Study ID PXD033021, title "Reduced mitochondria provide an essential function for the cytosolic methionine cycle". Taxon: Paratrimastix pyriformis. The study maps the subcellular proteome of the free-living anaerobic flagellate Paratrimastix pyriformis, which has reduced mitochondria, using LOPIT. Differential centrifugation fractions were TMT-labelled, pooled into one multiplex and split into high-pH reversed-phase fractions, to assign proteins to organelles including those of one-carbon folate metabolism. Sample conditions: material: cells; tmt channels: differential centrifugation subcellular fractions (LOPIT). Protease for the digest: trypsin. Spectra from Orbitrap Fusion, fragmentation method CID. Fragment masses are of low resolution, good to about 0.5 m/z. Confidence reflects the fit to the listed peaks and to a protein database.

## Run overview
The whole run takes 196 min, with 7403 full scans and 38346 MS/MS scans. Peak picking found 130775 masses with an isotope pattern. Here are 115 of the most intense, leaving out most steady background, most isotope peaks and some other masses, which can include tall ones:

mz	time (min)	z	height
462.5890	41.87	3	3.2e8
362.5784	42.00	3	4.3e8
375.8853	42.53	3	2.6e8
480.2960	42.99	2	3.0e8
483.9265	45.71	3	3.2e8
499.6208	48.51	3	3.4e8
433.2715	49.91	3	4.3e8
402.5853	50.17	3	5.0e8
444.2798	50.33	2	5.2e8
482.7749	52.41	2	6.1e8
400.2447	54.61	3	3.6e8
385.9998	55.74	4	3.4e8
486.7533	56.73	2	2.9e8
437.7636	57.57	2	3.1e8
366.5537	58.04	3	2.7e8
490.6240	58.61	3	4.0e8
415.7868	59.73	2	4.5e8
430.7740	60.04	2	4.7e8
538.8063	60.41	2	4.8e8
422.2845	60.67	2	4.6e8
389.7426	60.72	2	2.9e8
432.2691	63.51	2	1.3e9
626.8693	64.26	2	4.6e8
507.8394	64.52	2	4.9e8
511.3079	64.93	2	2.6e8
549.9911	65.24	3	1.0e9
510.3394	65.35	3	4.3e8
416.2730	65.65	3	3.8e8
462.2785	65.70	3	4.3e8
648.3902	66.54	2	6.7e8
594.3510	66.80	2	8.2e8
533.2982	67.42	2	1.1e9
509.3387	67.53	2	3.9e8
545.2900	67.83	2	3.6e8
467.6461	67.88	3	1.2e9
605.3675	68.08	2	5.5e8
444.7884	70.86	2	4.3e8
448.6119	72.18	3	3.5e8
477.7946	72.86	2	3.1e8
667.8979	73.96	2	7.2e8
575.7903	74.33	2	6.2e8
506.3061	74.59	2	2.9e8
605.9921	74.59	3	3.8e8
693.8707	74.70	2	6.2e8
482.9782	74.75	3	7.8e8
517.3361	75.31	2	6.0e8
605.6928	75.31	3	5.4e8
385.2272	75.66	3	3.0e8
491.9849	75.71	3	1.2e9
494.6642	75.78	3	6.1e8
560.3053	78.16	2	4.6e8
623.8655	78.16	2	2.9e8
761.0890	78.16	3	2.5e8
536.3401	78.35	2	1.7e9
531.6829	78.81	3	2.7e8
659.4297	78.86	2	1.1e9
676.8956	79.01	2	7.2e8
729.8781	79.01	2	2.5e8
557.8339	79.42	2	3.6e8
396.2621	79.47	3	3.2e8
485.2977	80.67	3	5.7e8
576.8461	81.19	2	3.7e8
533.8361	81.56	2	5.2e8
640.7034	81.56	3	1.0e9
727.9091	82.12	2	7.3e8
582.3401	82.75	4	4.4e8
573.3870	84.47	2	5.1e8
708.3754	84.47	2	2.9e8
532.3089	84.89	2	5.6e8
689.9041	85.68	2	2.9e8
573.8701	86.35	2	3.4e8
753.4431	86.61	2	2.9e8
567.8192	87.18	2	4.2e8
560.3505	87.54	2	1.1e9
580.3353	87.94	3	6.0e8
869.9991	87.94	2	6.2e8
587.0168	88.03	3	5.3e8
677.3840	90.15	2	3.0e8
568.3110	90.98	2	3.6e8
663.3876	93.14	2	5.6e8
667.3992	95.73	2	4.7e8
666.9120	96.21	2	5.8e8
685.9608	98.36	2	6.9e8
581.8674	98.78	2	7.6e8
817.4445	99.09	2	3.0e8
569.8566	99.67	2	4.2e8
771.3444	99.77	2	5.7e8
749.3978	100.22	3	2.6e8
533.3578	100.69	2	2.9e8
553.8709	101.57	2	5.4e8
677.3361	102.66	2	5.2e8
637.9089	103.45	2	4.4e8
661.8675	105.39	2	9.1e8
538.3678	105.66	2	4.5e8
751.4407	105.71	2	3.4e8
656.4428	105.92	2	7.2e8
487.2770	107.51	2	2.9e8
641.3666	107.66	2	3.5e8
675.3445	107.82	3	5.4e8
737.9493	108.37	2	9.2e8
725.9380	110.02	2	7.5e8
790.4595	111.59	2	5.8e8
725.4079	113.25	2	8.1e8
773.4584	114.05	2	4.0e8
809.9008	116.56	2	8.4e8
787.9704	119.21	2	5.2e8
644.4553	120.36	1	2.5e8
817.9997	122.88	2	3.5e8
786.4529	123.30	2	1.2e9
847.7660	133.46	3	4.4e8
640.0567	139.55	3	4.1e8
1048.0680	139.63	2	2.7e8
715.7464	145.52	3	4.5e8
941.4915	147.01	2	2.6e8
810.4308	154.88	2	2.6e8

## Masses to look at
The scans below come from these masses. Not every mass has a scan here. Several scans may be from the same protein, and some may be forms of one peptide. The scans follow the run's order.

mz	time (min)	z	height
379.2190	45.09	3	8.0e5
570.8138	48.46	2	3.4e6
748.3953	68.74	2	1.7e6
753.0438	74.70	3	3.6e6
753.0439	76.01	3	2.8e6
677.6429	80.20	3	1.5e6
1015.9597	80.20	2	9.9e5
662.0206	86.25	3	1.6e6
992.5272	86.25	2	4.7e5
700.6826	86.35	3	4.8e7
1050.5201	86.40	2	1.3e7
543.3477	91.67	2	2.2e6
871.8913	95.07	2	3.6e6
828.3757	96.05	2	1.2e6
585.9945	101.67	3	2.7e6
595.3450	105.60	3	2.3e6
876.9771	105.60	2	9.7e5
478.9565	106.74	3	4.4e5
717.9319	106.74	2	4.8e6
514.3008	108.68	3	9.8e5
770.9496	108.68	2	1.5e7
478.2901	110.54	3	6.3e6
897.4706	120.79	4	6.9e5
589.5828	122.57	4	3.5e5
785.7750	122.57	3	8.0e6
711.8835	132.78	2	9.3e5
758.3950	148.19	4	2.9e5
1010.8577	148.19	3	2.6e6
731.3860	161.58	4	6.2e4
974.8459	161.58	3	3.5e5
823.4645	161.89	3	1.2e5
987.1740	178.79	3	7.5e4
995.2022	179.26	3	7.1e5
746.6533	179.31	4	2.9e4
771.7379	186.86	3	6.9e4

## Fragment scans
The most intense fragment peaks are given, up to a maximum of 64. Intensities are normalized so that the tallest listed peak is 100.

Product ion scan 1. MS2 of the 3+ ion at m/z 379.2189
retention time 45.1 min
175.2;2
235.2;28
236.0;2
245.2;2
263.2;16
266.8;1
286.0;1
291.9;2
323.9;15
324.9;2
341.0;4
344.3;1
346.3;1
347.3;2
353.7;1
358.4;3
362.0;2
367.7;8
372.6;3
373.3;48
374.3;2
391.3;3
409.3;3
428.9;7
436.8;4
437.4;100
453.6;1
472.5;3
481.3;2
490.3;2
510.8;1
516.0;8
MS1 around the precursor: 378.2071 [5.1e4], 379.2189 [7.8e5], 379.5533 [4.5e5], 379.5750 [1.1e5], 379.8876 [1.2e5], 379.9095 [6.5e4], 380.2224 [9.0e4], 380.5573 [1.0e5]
Ranking: {"DFQVNK[+229.1629]R": "99%"}
Protein: 40S ribosomal protein S17-B (PAPYR_7054, A0ABQ8UDV4)
Matched peaks: {"235.2": "a2", "245.2": "b2-H2O", "263.2": "b2", "323.9": "y3^2", "391.3": "b3", "437.4": "y5^2"}

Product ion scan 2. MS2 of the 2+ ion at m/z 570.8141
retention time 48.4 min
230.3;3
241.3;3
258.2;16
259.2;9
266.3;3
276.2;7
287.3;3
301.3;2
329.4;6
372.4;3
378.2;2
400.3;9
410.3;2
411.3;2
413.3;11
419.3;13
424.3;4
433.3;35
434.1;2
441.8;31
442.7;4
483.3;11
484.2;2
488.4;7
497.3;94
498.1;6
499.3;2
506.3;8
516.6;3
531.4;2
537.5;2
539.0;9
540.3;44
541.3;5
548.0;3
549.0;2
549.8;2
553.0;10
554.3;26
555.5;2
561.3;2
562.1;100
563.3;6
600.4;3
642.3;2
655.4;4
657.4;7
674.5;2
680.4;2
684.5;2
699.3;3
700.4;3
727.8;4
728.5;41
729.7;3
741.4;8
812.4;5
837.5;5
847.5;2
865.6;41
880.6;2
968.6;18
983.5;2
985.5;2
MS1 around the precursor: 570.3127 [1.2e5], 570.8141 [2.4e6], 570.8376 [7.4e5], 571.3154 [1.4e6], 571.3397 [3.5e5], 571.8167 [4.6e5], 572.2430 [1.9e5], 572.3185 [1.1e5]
Ranking: {"[+229.1629]-VIGTGAHQE": "99%"}
Protein: Atrazine chlorohydrolase (PAPYR_8867, A0ABQ8U9P2)
Matched peaks: {"258.2": "y2-H2O", "276.2": "y2", "301.3": "a1", "329.4": "b1", "413.3": "y3", "433.3": "b7^2", "497.3": "b8^2", "562.1": "prec-H2O^2", "600.4": "b4", "657.4": "b5", "728.5": "b6", "812.4": "y8", "847.5": "b7-H2O", "865.6": "b7"}

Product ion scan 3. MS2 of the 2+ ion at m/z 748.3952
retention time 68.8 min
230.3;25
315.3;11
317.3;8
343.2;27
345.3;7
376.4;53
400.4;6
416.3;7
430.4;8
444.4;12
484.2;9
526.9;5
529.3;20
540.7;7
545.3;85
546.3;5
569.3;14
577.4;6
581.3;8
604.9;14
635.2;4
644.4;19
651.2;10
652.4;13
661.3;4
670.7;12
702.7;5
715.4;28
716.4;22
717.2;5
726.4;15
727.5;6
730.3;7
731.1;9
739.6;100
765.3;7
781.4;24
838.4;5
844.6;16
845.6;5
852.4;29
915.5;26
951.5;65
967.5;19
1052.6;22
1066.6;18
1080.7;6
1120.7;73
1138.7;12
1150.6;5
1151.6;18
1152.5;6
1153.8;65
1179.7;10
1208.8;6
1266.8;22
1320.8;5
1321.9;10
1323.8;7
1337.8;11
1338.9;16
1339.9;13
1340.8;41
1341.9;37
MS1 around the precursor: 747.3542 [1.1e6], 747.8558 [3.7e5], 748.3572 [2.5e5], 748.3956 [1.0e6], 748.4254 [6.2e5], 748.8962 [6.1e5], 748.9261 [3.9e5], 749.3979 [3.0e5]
Ranking: {"[+229.1629]-SLDVSNC[+57.0215]DK[+229.1629]": "99%"}
Protein: F-box domain-containing protein (PAPYR_3917, A0ABQ8UKX6)
Matched peaks: {"317.3": "b1", "376.4": "y1", "430.4": "b2", "545.3": "b3", "546.3": "b3+i", "581.3": "y8-H2O^2", "644.4": "b4", "739.6": "prec-H2O^2", "852.4": "y5", "951.5": "y6", "1066.6": "y7", "1120.7": "b8", "1179.7": "y8"}

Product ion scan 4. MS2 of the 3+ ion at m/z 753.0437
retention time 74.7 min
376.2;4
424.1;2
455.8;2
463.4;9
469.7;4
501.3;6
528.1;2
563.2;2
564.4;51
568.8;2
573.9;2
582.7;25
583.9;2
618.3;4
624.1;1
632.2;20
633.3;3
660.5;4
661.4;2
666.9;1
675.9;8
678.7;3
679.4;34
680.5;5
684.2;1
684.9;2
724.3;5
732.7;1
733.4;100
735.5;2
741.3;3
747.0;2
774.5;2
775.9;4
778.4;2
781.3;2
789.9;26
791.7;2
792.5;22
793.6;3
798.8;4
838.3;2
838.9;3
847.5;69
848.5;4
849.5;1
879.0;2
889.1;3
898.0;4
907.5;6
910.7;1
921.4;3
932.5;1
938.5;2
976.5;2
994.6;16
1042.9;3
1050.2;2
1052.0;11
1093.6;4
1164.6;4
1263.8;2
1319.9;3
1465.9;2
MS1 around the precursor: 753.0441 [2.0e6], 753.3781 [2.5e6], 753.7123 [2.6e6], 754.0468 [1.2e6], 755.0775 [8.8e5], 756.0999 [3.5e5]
Ranking: {"[+229.1629]-RDNYC[+57.0215]PEVSDIN[+0.9840]TSK[+229.1629]": "99%"}
Protein: 40S ribosomal protein S17-B (PAPYR_7054, A0ABQ8UDV4)
Matched peaks: {"376.2": "y1", "463.4": "y2", "469.7": "b5^2", "501.3": "b2", "564.4": "y3", "582.7": "b7^2", "632.2": "b8^2", "660.5": "y10^2", "675.9": "b9^2", "679.4": "y4", "680.5": "y4+i", "733.4": "b10^2", "774.5": "y5-H2O", "789.9": "b11^2", "792.5": "y5", "793.6": "y5+i", "847.5": "b12^2", "889.1": "b13-H2O^2", "898.0": "b13^2", "907.5": "y6", "921.4": "b5-NH3", "938.5": "b5", "994.6": "y7", "1093.6": "y8", "1164.6": "b7", "1319.9": "y10"}

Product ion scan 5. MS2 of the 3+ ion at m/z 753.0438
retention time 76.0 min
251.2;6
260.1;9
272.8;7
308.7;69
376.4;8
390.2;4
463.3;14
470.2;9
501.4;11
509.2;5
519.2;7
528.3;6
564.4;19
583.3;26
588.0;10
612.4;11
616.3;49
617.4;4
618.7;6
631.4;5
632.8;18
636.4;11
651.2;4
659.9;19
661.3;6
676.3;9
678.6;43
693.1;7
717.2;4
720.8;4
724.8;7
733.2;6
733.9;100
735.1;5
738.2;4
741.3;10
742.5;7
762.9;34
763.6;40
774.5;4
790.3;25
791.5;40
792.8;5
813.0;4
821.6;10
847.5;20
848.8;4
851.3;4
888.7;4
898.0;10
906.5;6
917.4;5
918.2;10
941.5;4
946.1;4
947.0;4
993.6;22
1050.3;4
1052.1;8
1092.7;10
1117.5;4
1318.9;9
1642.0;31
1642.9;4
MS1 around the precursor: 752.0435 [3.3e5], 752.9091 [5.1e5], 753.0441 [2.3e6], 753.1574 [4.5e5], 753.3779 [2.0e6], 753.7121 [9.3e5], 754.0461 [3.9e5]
The same precursor as scan 4. A modification may sit on another residue here, which would move the fragments between the two sites. Shared peaks include scan 4's b9^2, b10^2, b11^2, b12^2, b13^2, y1, y2 and y3.
Ranking: {"[+229.1629]-RDN[+0.9840]YC[+57.0215]PEVSDINTSK[+229.1629]": "99%"}
Protein: 40S ribosomal protein S17-B (PAPYR_7054, A0ABQ8UDV4)
Matched peaks: {"251.2": "b2^2", "308.7": "b3^2", "376.4": "y1", "390.2": "b4^2", "463.3": "y2", "470.2": "b5^2", "501.4": "b2", "564.4": "y3", "583.3": "b7^2", "616.3": "b3", "617.4": "b3+i", "632.8": "b8^2", "659.9": "y10^2", "661.3": "y4-NH3", "676.3": "b9^2", "678.6": "y4", "724.8": "b10-H2O^2", "733.9": "b10^2", "774.5": "y5-NH3", "790.3": "b11^2", "791.5": "y5", "821.6": "y12^2", "847.5": "b12^2", "888.7": "y6-H2O", "898.0": "b13^2", "906.5": "y6", "941.5": "b14^2", "993.6": "y7", "1092.7": "y8", "1318.9": "y10", "1642.0": "y12", "1642.9": "y12+i"}

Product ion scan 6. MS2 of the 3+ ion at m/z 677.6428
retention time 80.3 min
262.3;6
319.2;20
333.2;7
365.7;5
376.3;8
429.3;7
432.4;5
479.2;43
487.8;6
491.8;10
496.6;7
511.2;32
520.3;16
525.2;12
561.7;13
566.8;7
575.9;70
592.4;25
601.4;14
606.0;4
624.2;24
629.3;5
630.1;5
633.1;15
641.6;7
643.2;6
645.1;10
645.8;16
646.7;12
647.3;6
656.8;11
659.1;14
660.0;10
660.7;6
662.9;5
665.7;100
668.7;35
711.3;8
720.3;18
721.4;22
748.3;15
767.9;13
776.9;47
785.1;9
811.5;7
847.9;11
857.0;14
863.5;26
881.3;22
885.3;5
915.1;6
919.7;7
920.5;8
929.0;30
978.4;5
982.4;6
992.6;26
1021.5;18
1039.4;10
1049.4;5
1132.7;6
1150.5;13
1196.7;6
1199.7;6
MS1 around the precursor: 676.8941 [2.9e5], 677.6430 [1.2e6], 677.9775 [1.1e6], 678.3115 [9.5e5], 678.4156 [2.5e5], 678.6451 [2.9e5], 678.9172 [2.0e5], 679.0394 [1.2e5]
Ranking: {"[+229.1629]-AQFTADEGTC[+57.0215]ELC[+57.0215]GSR": "99%"}
Protein: HNH domain-containing protein (PAPYR_3780, A0ABQ8ULI5)
Matched peaks: {"262.3": "y2", "319.2": "y3", "429.3": "b2", "479.2": "y4", "491.8": "y8^2", "511.2": "y9-H2O^2", "520.3": "y9^2", "525.2": "b8^2", "566.8": "b9-H2O^2", "575.9": "b9^2", "592.4": "y5", "668.7": "y12-H2O^2", "711.3": "b11-H2O^2", "721.4": "y6", "748.3": "b5", "767.9": "b12-H2O^2", "776.9": "b12^2", "847.9": "b13-H2O^2", "857.0": "b13^2 or y15-H2O^2", "863.5": "b6", "881.3": "y7", "929.0": "b15^2", "982.4": "y8", "992.6": "b7", "1039.4": "y9", "1049.4": "b8", "1132.7": "b9-H2O", "1150.5": "b9"}

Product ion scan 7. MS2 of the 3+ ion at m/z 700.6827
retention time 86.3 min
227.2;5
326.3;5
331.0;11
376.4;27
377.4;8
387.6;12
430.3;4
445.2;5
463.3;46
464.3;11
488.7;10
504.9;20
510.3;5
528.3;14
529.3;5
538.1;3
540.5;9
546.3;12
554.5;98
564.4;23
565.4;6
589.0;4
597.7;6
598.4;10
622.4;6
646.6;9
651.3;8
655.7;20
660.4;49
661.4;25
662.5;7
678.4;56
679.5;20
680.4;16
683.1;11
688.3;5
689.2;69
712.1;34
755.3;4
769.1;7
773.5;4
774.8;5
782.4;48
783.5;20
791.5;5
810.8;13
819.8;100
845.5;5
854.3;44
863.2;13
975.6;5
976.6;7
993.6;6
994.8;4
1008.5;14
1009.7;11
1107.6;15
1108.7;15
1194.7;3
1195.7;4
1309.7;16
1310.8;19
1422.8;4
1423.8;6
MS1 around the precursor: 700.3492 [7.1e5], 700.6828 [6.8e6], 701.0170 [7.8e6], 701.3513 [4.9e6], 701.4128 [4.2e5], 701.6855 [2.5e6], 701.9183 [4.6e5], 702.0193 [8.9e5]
Against scan 4, the neutral mass is about 157.08 Da lighter. The peaks in common include scan 4's y1, y2 and y3. Shifted by that mass, divided by the ion's charge: scan 4's b12^2 to 769.1 (b11^2 here), b13^2 to 819.8 (b12^2 here).
Ranking: {"[+229.1629]-DNYC[+57.0215]PEVSDINTSK[+229.1629]": "99%"}
Protein: 40S ribosomal protein S17-B (PAPYR_7054, A0ABQ8UDV4)
Matched peaks: {"376.4": "y1", "377.4": "y1+i", "463.3": "y2", "464.3": "y2+i", "504.9": "b6^2", "554.5": "b7^2", "564.4": "y3", "565.4": "y3+i", "589.0": "b8-H2O^2", "622.4": "b3", "646.6": "b9-H2O^2", "655.7": "b9^2", "678.4": "y4", "679.5": "y4+i", "712.1": "b10^2", "769.1": "b11^2", "773.5": "y5-H2O", "782.4": "b4", "783.5": "b4+i", "791.5": "y5", "819.8": "b12^2", "863.2": "b13^2", "975.6": "y7-H2O", "976.6": "y7-NH3", "993.6": "y7", "994.8": "y7+i", "1008.5": "b6", "1107.6": "b7", "1194.7": "b8", "1309.7": "b9", "1422.8": "b10"}

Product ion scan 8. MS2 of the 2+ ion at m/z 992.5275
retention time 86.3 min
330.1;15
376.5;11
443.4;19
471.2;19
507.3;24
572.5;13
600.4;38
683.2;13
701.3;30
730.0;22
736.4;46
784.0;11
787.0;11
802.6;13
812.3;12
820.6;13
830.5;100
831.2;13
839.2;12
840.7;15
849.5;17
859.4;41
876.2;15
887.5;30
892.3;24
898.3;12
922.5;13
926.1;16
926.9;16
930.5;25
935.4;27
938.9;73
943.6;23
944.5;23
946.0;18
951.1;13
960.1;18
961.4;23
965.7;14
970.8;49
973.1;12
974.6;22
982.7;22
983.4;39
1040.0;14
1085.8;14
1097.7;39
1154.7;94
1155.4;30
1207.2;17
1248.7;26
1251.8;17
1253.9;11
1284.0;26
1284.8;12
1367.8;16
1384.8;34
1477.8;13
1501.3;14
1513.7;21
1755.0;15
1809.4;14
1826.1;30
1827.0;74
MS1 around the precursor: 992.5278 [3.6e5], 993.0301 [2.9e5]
Ranking: {"[+229.1629]-GAIETEGPTYTQMK[+229.1629]": "99%"}
Protein: Transmembrane protein (PAPYR_4093, A0ABQ8UNV8)
Matched peaks: {"330.1": "a2", "376.5": "y1", "443.4": "a3", "471.2": "b3", "507.3": "y2", "572.5": "a4", "600.4": "b4", "701.3": "b5", "736.4": "y4", "802.6": "a6", "812.3": "b6-H2O", "830.5": "b6", "849.5": "y13^2", "887.5": "b7", "983.4": "prec-H2O^2", "1085.8": "b9", "1097.7": "y7", "1154.7": "y8", "1248.7": "b10", "1367.8": "y10-NH3", "1384.8": "y10", "1477.8": "b12", "1513.7": "y11"}

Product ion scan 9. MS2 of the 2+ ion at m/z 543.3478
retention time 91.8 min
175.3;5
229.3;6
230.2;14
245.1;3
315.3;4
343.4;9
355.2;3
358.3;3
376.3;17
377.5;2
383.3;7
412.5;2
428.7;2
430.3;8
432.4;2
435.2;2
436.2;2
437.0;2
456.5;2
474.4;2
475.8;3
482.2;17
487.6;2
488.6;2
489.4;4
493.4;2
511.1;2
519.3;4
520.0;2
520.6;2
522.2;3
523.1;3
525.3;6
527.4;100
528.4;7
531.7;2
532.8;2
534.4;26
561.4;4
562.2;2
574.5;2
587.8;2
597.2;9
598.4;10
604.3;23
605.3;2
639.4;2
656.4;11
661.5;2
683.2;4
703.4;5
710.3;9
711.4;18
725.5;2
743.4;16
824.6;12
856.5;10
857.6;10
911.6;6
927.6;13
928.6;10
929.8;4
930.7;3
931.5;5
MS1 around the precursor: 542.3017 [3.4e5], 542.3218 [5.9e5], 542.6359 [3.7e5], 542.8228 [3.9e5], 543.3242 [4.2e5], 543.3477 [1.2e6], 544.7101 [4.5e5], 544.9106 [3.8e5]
Ranking: {"[+229.1629]-LSPALLSR": "99%"}
Protein: Peptidase M28 domain-containing protein (PAPYR_2383, A0ABQ8US22)
Matched peaks: {"245.1": "y2-NH3", "315.3": "a1", "343.4": "b1", "358.3": "y3-NH3", "430.3": "b2", "527.4": "b3", "528.4": "b3+i", "534.4": "prec-H2O^2", "598.4": "b4", "656.4": "y6", "711.4": "b5", "725.5": "y7-H2O", "743.4": "y7", "824.6": "b6", "911.6": "b7"}

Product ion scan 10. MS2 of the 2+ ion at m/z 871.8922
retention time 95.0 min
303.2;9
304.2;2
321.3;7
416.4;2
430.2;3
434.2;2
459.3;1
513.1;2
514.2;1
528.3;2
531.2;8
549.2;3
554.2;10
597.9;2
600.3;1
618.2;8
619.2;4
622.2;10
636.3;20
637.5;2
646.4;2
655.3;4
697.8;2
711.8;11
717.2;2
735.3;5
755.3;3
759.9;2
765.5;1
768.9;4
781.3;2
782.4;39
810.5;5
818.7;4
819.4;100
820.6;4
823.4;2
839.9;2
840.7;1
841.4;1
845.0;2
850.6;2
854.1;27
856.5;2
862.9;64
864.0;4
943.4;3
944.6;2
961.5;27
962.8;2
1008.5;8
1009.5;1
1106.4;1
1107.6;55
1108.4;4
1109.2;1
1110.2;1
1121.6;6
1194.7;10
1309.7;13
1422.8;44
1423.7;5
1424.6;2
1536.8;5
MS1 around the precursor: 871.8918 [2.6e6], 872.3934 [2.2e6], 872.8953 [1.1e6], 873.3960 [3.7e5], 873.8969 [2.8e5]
Against scan 7, this peptide measures about 357.26 Da lighter. Shared peaks include scan 7's b3, b4, b6, b7, b8, b9 and b10. Moved by the same mass: that scan's y4 to 321.3 (y3 here), y7 to 636.3 (y6 here).
Ranking: {"[+229.1629]-DNYC[+57.0215]PEVSDINTS": "99%"}
Protein: 40S ribosomal protein S17-B (PAPYR_7054, A0ABQ8UDV4)
Matched peaks: {"303.2": "y3-H2O", "321.3": "y3", "416.4": "y4-H2O", "531.2": "y5-H2O", "549.2": "y5", "618.2": "y6-H2O", "619.2": "y6-H2O+i", "622.2": "b3", "636.3": "y6", "735.3": "y7", "782.4": "b4", "862.9": "prec-H2O^2", "943.4": "y9-H2O", "961.5": "y9", "1008.5": "b6", "1009.5": "b6+i", "1107.6": "b7", "1108.4": "b7+i", "1121.6": "y10", "1194.7": "b8", "1309.7": "b9", "1422.8": "b10", "1423.7": "b10+i", "1536.8": "b11"}

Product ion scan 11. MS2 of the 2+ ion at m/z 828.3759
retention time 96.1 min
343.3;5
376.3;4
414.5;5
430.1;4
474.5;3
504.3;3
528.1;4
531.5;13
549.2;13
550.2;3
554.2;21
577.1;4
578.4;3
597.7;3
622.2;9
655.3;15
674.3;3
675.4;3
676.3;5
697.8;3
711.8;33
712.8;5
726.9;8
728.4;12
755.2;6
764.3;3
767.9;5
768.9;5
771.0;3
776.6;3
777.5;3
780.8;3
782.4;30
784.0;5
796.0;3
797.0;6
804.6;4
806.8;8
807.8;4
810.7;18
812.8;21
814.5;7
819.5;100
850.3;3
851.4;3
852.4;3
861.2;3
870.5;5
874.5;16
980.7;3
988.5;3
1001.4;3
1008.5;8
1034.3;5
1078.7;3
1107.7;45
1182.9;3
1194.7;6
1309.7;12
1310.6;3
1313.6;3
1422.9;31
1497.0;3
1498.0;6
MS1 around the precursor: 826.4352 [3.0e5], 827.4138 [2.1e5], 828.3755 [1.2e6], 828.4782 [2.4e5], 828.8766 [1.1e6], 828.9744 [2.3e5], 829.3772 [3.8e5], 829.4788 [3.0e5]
Relative to scan 10, this peptide measures about 87.03 Da lighter. Shared peaks include that scan's b3, b4, b6, b7, b8, b9 and b10. Moved by the same mass: scan 10's y6 to 549.2 (y5 here), y9 to 874.5 (y8 here).
Ranking: {"[+229.1629]-DNYC[+57.0215]PEVSDINT": "99%"}
Protein: 40S ribosomal protein S17-B (PAPYR_7054, A0ABQ8UDV4)
Matched peaks: {"531.5": "y5-H2O", "549.2": "y5", "550.2": "y5+i", "622.2": "b3", "764.3": "b4-H2O", "777.5": "y7", "782.4": "b4", "819.5": "prec-H2O^2", "851.4": "a5", "874.5": "y8", "1008.5": "b6", "1107.7": "b7", "1194.7": "b8", "1309.7": "b9", "1310.6": "b9+i", "1422.9": "b10"}

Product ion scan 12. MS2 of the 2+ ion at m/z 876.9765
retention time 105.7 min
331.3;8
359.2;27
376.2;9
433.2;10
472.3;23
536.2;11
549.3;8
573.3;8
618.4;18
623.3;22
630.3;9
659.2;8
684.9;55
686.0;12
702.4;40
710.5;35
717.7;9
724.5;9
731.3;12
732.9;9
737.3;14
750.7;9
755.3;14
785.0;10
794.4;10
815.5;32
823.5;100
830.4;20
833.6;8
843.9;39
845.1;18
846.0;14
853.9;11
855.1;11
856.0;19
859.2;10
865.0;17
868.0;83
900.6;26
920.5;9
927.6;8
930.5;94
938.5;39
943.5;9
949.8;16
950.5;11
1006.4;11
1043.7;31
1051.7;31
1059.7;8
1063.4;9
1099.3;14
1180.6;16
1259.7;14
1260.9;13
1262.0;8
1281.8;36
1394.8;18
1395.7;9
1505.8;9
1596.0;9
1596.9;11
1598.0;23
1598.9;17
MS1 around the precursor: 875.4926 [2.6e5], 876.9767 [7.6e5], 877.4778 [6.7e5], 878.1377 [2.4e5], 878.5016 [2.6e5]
Ranking: {"[+229.1629]-ELTELDLSSC[+57.0215]K[+229.1629]": "99%"}
Protein: F-box domain-containing protein (PAPYR_3917, A0ABQ8UKX6)
Matched peaks: {"331.3": "a1", "359.2": "b1", "376.2": "y1", "472.3": "b2", "536.2": "y2", "573.3": "b3", "623.3": "y3", "702.4": "b4", "710.5": "y4", "815.5": "b5", "823.5": "y5", "868.0": "prec-H2O^2", "920.5": "y6-H2O", "930.5": "b6", "938.5": "y6", "1043.7": "b7", "1051.7": "y7", "1180.6": "y8", "1281.8": "y9", "1394.8": "y10", "1395.7": "y10+i"}

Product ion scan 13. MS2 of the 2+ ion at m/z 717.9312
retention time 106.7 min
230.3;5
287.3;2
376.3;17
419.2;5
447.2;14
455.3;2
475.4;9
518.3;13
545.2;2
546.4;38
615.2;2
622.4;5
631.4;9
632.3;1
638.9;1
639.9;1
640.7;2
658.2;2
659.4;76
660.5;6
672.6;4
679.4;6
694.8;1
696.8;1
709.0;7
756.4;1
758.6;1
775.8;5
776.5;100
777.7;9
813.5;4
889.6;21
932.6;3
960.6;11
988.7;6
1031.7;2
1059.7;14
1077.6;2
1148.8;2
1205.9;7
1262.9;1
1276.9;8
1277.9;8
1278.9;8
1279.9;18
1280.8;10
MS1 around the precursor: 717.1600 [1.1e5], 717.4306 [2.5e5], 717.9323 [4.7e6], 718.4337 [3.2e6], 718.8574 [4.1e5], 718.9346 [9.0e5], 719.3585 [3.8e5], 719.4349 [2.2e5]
Ranking: {"[+229.1629]-GC[+57.0215]VLPGFVK[+229.1629]": "99%"}
Protein: Atrazine chlorohydrolase (PAPYR_8867, A0ABQ8U9P2)
Matched peaks: {"376.3": "y1", "419.2": "a2", "447.2": "b2", "475.4": "y2", "518.3": "a3", "546.4": "b3", "622.4": "y3", "631.4": "a4", "659.4": "b4", "660.5": "b4+i", "679.4": "y4", "709.0": "prec-H2O^2", "756.4": "b5", "776.5": "y5", "813.5": "b6", "889.6": "y6", "932.6": "a7", "960.6": "b7", "988.7": "y7", "1059.7": "b8", "1148.8": "y8"}

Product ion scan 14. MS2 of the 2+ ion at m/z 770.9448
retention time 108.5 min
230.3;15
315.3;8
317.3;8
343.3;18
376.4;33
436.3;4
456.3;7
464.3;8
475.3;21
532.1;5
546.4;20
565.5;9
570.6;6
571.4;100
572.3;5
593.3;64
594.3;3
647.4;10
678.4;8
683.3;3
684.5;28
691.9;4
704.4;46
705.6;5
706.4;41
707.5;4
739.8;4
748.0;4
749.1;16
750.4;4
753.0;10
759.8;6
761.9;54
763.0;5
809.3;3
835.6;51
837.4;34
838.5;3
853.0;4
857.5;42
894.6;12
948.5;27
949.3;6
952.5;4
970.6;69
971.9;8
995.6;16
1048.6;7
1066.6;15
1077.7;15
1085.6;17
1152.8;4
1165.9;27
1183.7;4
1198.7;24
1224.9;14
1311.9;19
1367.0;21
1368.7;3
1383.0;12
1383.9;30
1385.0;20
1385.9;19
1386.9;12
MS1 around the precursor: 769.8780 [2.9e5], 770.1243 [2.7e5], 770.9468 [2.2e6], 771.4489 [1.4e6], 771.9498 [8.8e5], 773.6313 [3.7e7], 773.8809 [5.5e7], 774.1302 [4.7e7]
Ranking: {"[+229.1629]-ILDIPAQTAVDR": "90%"}
Protein: Atrazine chlorohydrolase (PAPYR_8867, A0ABQ8U9P2)
Matched peaks: {"315.3": "a1", "343.3": "b1", "456.3": "b2", "571.4": "b3", "572.3": "b3+i", "684.5": "b4", "761.9": "prec-H2O^2", "857.5": "y8", "970.6": "y9", "1085.6": "y10", "1152.8": "b9", "1198.7": "y11", "1367.0": "b11"}

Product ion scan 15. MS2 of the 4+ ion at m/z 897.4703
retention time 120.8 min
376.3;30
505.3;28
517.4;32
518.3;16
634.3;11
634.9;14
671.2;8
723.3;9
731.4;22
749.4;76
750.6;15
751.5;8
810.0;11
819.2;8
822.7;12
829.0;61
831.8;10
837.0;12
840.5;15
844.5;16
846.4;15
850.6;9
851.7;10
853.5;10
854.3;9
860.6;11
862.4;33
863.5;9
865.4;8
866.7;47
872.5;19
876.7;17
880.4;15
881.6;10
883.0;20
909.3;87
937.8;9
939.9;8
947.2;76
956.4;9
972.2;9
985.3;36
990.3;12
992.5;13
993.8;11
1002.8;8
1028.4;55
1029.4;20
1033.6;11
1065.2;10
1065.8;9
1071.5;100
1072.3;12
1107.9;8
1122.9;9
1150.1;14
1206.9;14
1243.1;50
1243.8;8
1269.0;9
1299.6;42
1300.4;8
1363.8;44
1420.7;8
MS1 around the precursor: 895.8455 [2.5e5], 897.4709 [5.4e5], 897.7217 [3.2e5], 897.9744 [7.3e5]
Ranking: no confident match

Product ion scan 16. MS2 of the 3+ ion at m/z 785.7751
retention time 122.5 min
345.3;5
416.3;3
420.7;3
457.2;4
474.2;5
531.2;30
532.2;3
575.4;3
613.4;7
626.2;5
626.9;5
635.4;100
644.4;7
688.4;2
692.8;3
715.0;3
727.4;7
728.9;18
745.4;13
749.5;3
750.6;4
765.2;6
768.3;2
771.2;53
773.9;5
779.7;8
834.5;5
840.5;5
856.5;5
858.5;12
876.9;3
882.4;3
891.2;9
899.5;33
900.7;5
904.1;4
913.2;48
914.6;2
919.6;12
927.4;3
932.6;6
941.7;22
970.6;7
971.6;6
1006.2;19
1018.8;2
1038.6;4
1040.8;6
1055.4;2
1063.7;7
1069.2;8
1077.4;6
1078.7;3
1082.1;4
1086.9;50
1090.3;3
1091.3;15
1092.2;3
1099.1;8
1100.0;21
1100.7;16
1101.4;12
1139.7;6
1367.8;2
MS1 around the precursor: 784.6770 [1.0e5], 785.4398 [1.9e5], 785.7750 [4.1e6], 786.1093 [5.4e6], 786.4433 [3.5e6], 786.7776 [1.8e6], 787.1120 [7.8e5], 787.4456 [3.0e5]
Ranking: {"[+229.1629]-DADLTIIDLTRPNLTPTTR": "99%"}
Protein: Atrazine chlorohydrolase (PAPYR_8867, A0ABQ8U9P2)
Matched peaks: {"345.3": "b1", "416.3": "b2", "457.2": "y4-NH3", "474.2": "y4", "531.2": "b3", "532.2": "b3+i", "575.4": "y5", "635.4": "y11^2", "644.4": "b4", "688.4": "y6", "692.8": "y12^2", "727.4": "b5-H2O", "728.9": "b11^2", "745.4": "b5", "749.5": "y13^2", "834.5": "b13^2", "840.5": "b6-H2O", "856.5": "y15^2", "858.5": "b6", "891.2": "b14^2", "899.5": "y8", "900.7": "y8+i", "913.2": "y16^2", "941.7": "b15^2", "970.6": "y17^2", "1006.2": "y18^2", "1038.6": "y9-NH3", "1040.8": "b17^2", "1091.3": "b18^2", "1367.8": "y12-NH3"}

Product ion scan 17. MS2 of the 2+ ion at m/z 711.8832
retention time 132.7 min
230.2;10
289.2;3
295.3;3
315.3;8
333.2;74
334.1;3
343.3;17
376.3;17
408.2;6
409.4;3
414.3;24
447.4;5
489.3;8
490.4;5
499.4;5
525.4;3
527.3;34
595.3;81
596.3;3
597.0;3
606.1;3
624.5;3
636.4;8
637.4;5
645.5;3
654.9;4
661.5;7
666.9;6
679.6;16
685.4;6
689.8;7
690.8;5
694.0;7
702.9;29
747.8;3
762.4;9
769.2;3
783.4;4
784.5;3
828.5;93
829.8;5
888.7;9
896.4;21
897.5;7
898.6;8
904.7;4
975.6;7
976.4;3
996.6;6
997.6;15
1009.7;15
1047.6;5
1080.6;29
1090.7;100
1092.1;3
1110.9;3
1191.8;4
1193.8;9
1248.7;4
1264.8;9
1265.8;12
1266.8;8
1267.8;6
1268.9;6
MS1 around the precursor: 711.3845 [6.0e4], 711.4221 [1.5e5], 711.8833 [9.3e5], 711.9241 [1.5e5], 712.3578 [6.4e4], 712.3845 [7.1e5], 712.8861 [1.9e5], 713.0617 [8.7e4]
Ranking: {"[+229.1629]-LAIWDFDTGR": "99%"}
Protein: WD40 repeat-like protein (PAPYR_9760, A0ABQ8UB82)
Matched peaks: {"315.3": "a1", "333.2": "y3", "343.3": "b1", "414.3": "b2", "499.4": "a3", "527.3": "b3", "595.3": "y5", "596.3": "y5+i", "702.9": "prec-H2O^2", "828.5": "b5", "896.4": "y7", "897.5": "y7+i", "975.6": "b6", "976.4": "b6+i", "1009.7": "y8", "1080.6": "y9", "1090.7": "b7", "1191.8": "b8", "1248.7": "b9"}

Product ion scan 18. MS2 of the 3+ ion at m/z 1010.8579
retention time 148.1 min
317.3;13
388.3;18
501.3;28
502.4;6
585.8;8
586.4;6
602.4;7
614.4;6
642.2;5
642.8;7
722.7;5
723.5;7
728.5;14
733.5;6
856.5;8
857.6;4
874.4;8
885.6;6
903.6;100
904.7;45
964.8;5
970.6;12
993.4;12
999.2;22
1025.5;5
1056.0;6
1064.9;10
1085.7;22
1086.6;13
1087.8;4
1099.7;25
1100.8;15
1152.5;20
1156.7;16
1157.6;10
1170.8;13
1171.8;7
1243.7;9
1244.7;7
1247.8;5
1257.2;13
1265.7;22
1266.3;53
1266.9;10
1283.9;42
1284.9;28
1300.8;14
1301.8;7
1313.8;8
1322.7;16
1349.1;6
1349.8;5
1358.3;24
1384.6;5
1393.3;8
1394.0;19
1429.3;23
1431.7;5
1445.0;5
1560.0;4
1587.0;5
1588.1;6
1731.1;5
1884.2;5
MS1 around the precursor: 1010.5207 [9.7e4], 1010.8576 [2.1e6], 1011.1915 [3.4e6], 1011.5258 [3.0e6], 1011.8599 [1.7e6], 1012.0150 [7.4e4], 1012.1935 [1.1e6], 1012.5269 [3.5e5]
Ranking: {"[+229.1629]-MLQMGIPVAISTDGSGSADNQNILAAAR": "99%"}
Protein: Atrazine chlorohydrolase (PAPYR_8867, A0ABQ8U9P2)
Matched peaks: {"317.3": "y3", "388.3": "y4", "501.3": "y5", "502.4": "y5+i", "585.8": "b9^2", "602.4": "b3", "614.4": "y6", "728.5": "y7", "733.5": "b4", "856.5": "y8", "857.6": "y8+i", "874.4": "y18^2", "903.6": "b6", "904.7": "b6+i", "964.8": "b18-H2O^2", "970.6": "y9", "1064.9": "y22^2", "1085.7": "y10", "1086.6": "y10+i", "1099.7": "b8", "1100.8": "b8+i", "1152.5": "b21^2", "1156.7": "y11", "1157.6": "y11+i", "1170.8": "b9", "1171.8": "b9+i", "1243.7": "y12", "1244.7": "y12+i", "1265.7": "b23^2", "1283.9": "b10", "1284.9": "b10+i", "1300.8": "y13", "1301.8": "y13+i", "1393.3": "b26^2", "1445.0": "y15", "1560.0": "y16", "1587.0": "b13", "1588.1": "b13+i", "1731.1": "b15"}

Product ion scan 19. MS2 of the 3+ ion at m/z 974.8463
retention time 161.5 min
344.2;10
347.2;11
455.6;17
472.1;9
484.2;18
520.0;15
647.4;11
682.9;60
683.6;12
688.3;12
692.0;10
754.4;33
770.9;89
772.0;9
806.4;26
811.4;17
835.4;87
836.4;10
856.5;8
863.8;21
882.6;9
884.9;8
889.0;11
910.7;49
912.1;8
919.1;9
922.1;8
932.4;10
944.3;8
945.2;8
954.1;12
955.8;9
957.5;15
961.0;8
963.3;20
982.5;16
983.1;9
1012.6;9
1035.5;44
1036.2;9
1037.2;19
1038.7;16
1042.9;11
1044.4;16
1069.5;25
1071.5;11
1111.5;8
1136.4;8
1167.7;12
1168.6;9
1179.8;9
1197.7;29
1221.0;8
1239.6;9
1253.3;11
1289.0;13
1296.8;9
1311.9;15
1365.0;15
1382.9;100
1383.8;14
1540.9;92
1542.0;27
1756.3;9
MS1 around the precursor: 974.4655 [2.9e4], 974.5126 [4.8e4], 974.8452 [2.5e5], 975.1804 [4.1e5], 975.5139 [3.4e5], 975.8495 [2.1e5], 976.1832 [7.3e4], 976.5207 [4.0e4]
Ranking: {"[+229.1629]-LLNLAGVGAEGSAPFVQSFPYEVDGR": "99%"}
Protein: Peptidase M28 domain-containing protein (PAPYR_2383, A0ABQ8US22)
Matched peaks: {"347.2": "y3", "682.9": "b13-H2O^2", "683.6": "b4", "692.0": "b13^2", "754.4": "b5", "770.9": "y13^2", "806.4": "y14^2", "811.4": "b6", "835.4": "y7", "836.4": "y7+i", "863.8": "b16^2", "910.7": "b7", "982.5": "y8", "1035.5": "b19-H2O^2", "1038.7": "b9", "1069.5": "y9", "1167.7": "b10", "1168.6": "b10+i", "1197.7": "y10", "1239.6": "b22^2", "1289.0": "b23^2", "1296.8": "y11", "1311.9": "b12", "1382.9": "b13", "1383.8": "b13+i", "1540.9": "y13", "1542.0": "y13+i"}

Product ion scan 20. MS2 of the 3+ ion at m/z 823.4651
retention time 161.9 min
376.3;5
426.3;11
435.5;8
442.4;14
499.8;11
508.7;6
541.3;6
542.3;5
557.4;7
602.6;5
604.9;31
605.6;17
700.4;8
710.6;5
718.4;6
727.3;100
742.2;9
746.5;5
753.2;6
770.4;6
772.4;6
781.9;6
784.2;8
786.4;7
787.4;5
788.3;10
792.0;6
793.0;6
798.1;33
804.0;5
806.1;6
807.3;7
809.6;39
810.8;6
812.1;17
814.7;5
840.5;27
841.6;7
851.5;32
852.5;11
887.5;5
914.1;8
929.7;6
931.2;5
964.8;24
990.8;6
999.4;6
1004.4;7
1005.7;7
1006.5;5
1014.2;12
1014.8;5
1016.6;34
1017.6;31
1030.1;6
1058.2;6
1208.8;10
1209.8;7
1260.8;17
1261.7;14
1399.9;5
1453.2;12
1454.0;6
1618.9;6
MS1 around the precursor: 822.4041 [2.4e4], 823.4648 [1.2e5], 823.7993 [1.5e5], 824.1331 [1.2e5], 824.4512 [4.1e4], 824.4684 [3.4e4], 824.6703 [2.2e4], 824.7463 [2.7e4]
Ranking: {"[+229.1629]-LSTPSATEPFPFLPNVVGPLR": "90%"}
Protein: Myb-like domain-containing protein (PAPYR_10177, A0ABQ8U6M1)
Matched peaks: {"426.3": "y8^2", "442.4": "y4", "541.3": "y5", "604.9": "y11^2", "727.3": "y13^2", "753.2": "b12^2", "786.4": "b6", "809.6": "b13^2", "851.5": "y8", "852.5": "y8+i", "887.5": "b7", "964.8": "y9 or b16^2", "1014.2": "b17^2", "1016.6": "b8", "1208.8": "y11", "1209.8": "y11+i", "1260.8": "b10", "1261.7": "b10+i", "1453.2": "y13"}

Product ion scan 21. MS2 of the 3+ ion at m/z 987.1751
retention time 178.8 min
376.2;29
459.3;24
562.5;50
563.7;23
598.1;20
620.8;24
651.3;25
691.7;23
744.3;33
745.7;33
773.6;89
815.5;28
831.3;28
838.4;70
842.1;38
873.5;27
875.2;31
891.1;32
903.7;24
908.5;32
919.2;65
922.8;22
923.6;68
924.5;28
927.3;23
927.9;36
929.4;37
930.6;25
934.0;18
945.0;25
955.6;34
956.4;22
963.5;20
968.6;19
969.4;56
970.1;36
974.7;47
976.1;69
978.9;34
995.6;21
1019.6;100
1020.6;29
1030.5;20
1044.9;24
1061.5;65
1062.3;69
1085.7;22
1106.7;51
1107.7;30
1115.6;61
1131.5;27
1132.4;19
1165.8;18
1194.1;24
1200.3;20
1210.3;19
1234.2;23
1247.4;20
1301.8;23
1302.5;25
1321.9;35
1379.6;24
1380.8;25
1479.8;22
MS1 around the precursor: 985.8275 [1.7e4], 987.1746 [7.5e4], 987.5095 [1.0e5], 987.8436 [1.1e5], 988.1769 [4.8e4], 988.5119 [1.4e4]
Ranking: {"[+229.1629]-DNLTAAGFSPDQVIWNYFEWK[+229.1629]": "99%"}
Protein: Peptidase M28 domain-containing protein (PAPYR_2383, A0ABQ8US22)
Matched peaks: {"376.2": "y1", "459.3": "b2", "562.5": "y2", "744.3": "b5", "773.6": "b13^2", "815.5": "b6", "838.4": "y4", "922.8": "b15^2", "927.9": "y12^2", "1019.6": "b8", "1020.6": "b8+i", "1044.9": "y14^2", "1061.5": "b17^2", "1106.7": "b9", "1107.7": "b9+i", "1115.6": "y6", "1301.8": "y7"}

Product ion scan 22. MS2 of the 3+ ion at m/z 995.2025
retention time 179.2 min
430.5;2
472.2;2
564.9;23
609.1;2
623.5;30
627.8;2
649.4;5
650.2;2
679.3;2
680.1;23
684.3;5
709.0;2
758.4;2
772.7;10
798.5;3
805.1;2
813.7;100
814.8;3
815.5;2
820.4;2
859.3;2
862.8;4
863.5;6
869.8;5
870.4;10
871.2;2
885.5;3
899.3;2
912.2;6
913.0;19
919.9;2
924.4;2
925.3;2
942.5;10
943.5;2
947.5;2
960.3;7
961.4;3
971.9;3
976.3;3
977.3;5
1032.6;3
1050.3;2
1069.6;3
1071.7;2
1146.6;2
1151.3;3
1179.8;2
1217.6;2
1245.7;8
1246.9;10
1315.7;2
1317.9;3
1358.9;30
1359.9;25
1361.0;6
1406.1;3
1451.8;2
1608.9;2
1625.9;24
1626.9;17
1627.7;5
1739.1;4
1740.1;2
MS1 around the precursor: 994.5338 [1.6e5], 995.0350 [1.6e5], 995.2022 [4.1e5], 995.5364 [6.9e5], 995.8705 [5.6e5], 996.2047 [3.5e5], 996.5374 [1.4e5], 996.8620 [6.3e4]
Ranking: {"[+229.1629]-FNGTPLTWVIPGPDQVFSNGPELLR": "99%"}
Protein: Atrazine chlorohydrolase (PAPYR_8867, A0ABQ8U9P2)
Matched peaks: {"623.5": "b9^2", "649.4": "b4", "650.2": "b4+i", "680.1": "b10^2", "684.3": "y6", "798.5": "y7", "813.7": "y15^2", "870.4": "y16^2", "885.5": "y8", "942.5": "b7-H2O", "1032.6": "y9", "1146.6": "b8", "1245.7": "b9", "1246.9": "y23^2", "1358.9": "b10", "1359.9": "b10+i", "1608.9": "y15-NH3", "1625.9": "y15", "1626.9": "y15+i", "1739.1": "y16", "1740.1": "y16+i"}

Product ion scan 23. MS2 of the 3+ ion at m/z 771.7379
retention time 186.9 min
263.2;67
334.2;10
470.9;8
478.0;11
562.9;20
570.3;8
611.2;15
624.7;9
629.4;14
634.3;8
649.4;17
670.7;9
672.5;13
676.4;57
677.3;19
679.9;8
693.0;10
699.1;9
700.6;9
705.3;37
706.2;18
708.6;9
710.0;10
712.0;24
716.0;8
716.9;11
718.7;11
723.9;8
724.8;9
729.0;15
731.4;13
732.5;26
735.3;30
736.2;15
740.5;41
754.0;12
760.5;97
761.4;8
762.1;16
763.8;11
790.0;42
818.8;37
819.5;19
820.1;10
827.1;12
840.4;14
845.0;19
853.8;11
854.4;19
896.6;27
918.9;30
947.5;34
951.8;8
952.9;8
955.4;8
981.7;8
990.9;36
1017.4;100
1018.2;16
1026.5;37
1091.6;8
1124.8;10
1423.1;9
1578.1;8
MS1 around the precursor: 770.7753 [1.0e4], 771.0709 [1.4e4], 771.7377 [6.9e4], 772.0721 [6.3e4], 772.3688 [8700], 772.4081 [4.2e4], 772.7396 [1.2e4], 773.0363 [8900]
Ranking: {"[+229.1629]-AAEYAYLLNLAGVGAEGSAPF": "90%"}
Protein: Peptidase M28 domain-containing protein (PAPYR_2383, A0ABQ8US22)
Matched peaks: {"263.2": "y2", "334.2": "y3", "478.0": "y5", "562.9": "b8^2", "676.4": "b10^2", "712.0": "b11^2", "731.4": "b12-H2O^2", "735.3": "y8 or b5", "740.5": "b12^2", "790.0": "b13^2", "818.8": "b14^2", "845.0": "b15-H2O^2", "854.4": "b15^2", "918.9": "b16^2", "981.7": "b18-H2O^2", "990.9": "b18^2", "1124.8": "b8"}

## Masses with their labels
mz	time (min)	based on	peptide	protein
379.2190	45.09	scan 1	DFQVNK[+229.1629]R	40S ribosomal protein S17-B (A0ABQ8UDV4)
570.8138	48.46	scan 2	[+229.1629]-VIGTGAHQE	Atrazine chlorohydrolase (A0ABQ8U9P2)
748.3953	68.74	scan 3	[+229.1629]-SLDVSNC[+57.0215]DK[+229.1629]	F-box domain-containing protein (A0ABQ8UKX6)
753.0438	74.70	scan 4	[+229.1629]-RDNYC[+57.0215]PEVSDIN[+0.9840]TSK[+229.1629]	40S ribosomal protein S17-B (A0ABQ8UDV4)
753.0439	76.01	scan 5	[+229.1629]-RDN[+0.9840]YC[+57.0215]PEVSDINTSK[+229.1629]	40S ribosomal protein S17-B (A0ABQ8UDV4)
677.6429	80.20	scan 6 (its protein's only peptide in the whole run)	[+229.1629]-AQFTADEGTC[+57.0215]ELC[+57.0215]GSR	HNH domain-containing protein (A0ABQ8ULI5) (rests on one peptide)
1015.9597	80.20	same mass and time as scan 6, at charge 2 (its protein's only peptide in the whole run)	[+229.1629]-AQFTADEGTC[+57.0215]ELC[+57.0215]GSR	HNH domain-containing protein (A0ABQ8ULI5) (rests on one peptide)
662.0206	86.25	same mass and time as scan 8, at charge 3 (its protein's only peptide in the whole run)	[+229.1629]-GAIETEGPTYTQMK[+229.1629]	Transmembrane protein (A0ABQ8UNV8) (rests on one peptide)
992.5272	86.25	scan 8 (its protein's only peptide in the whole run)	[+229.1629]-GAIETEGPTYTQMK[+229.1629]	Transmembrane protein (A0ABQ8UNV8) (rests on one peptide)
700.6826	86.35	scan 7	[+229.1629]-DNYC[+57.0215]PEVSDINTSK[+229.1629]	40S ribosomal protein S17-B (A0ABQ8UDV4)
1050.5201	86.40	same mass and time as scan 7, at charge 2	[+229.1629]-DNYC[+57.0215]PEVSDINTSK[+229.1629]	40S ribosomal protein S17-B (A0ABQ8UDV4)
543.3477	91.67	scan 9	[+229.1629]-LSPALLSR	Peptidase M28 domain-containing protein (A0ABQ8US22)
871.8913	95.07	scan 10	[+229.1629]-DNYC[+57.0215]PEVSDINTS	40S ribosomal protein S17-B (A0ABQ8UDV4)
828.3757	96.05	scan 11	[+229.1629]-DNYC[+57.0215]PEVSDINT	40S ribosomal protein S17-B (A0ABQ8UDV4)
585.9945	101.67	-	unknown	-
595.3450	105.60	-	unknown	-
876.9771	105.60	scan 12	[+229.1629]-ELTELDLSSC[+57.0215]K[+229.1629]	F-box domain-containing protein (A0ABQ8UKX6)
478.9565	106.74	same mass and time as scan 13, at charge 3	[+229.1629]-GC[+57.0215]VLPGFVK[+229.1629]	Atrazine chlorohydrolase (A0ABQ8U9P2)
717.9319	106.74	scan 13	[+229.1629]-GC[+57.0215]VLPGFVK[+229.1629]	Atrazine chlorohydrolase (A0ABQ8U9P2)
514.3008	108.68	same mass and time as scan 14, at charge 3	[+229.1629]-ILDIPAQTAVDR	Atrazine chlorohydrolase (A0ABQ8U9P2)
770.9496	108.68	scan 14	[+229.1629]-ILDIPAQTAVDR	Atrazine chlorohydrolase (A0ABQ8U9P2)
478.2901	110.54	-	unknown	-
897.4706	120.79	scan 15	unknown	-
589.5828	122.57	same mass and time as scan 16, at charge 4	[+229.1629]-DADLTIIDLTRPNLTPTTR	Atrazine chlorohydrolase (A0ABQ8U9P2)
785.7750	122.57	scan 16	[+229.1629]-DADLTIIDLTRPNLTPTTR	Atrazine chlorohydrolase (A0ABQ8U9P2)
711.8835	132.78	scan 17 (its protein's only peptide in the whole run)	[+229.1629]-LAIWDFDTGR	WD40 repeat-like protein (A0ABQ8UB82) (rests on one peptide)
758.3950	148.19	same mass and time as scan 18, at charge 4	[+229.1629]-MLQMGIPVAISTDGSGSADNQNILAAAR	Atrazine chlorohydrolase (A0ABQ8U9P2)
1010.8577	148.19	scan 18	[+229.1629]-MLQMGIPVAISTDGSGSADNQNILAAAR	Atrazine chlorohydrolase (A0ABQ8U9P2)
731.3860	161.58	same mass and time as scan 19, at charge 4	[+229.1629]-LLNLAGVGAEGSAPFVQSFPYEVDGR	Peptidase M28 domain-containing protein (A0ABQ8US22)
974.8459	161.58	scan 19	[+229.1629]-LLNLAGVGAEGSAPFVQSFPYEVDGR	Peptidase M28 domain-containing protein (A0ABQ8US22)
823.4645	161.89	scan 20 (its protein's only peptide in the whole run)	[+229.1629]-LSTPSATEPFPFLPNVVGPLR	Myb-like domain-containing protein (A0ABQ8U6M1) (rests on one peptide)
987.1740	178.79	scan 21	[+229.1629]-DNLTAAGFSPDQVIWNYFEWK[+229.1629]	Peptidase M28 domain-containing protein (A0ABQ8US22)
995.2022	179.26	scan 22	[+229.1629]-FNGTPLTWVIPGPDQVFSNGPELLR	Atrazine chlorohydrolase (A0ABQ8U9P2)
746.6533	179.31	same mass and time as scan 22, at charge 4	[+229.1629]-FNGTPLTWVIPGPDQVFSNGPELLR	Atrazine chlorohydrolase (A0ABQ8U9P2)
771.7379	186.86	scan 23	[+229.1629]-AAEYAYLLNLAGVGAEGSAPF	Peptidase M28 domain-containing protein (A0ABQ8US22)

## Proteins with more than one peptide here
- Scans 1, 4, 5, 7, 10 and 11: 5 peptides of 40S ribosomal protein S17-B (PAPYR_7054, A0ABQ8UDV4). These scans cover residues 229-235 and 283-297 of its 353 residues.
- Scans 2, 13, 14, 16, 18 and 22: 6 peptides of Atrazine chlorohydrolase (PAPYR_8867, A0ABQ8U9P2). These scans cover residues 106-114, 224-235, 243-267, 359-386, 431-449 and 510-518 of its 518 residues.
- Scans 3 and 12: 2 peptides of F-box domain-containing protein (PAPYR_3917, A0ABQ8UKX6). These scans cover residues 474-484 and 525-533 of its 712 residues.
- Scans 9, 19, 21 and 23: 4 peptides of Peptidase M28 domain-containing protein (PAPYR_2383, A0ABQ8US22). These scans cover residues 103-123, 248-279 and 368-375 of its 628 residues.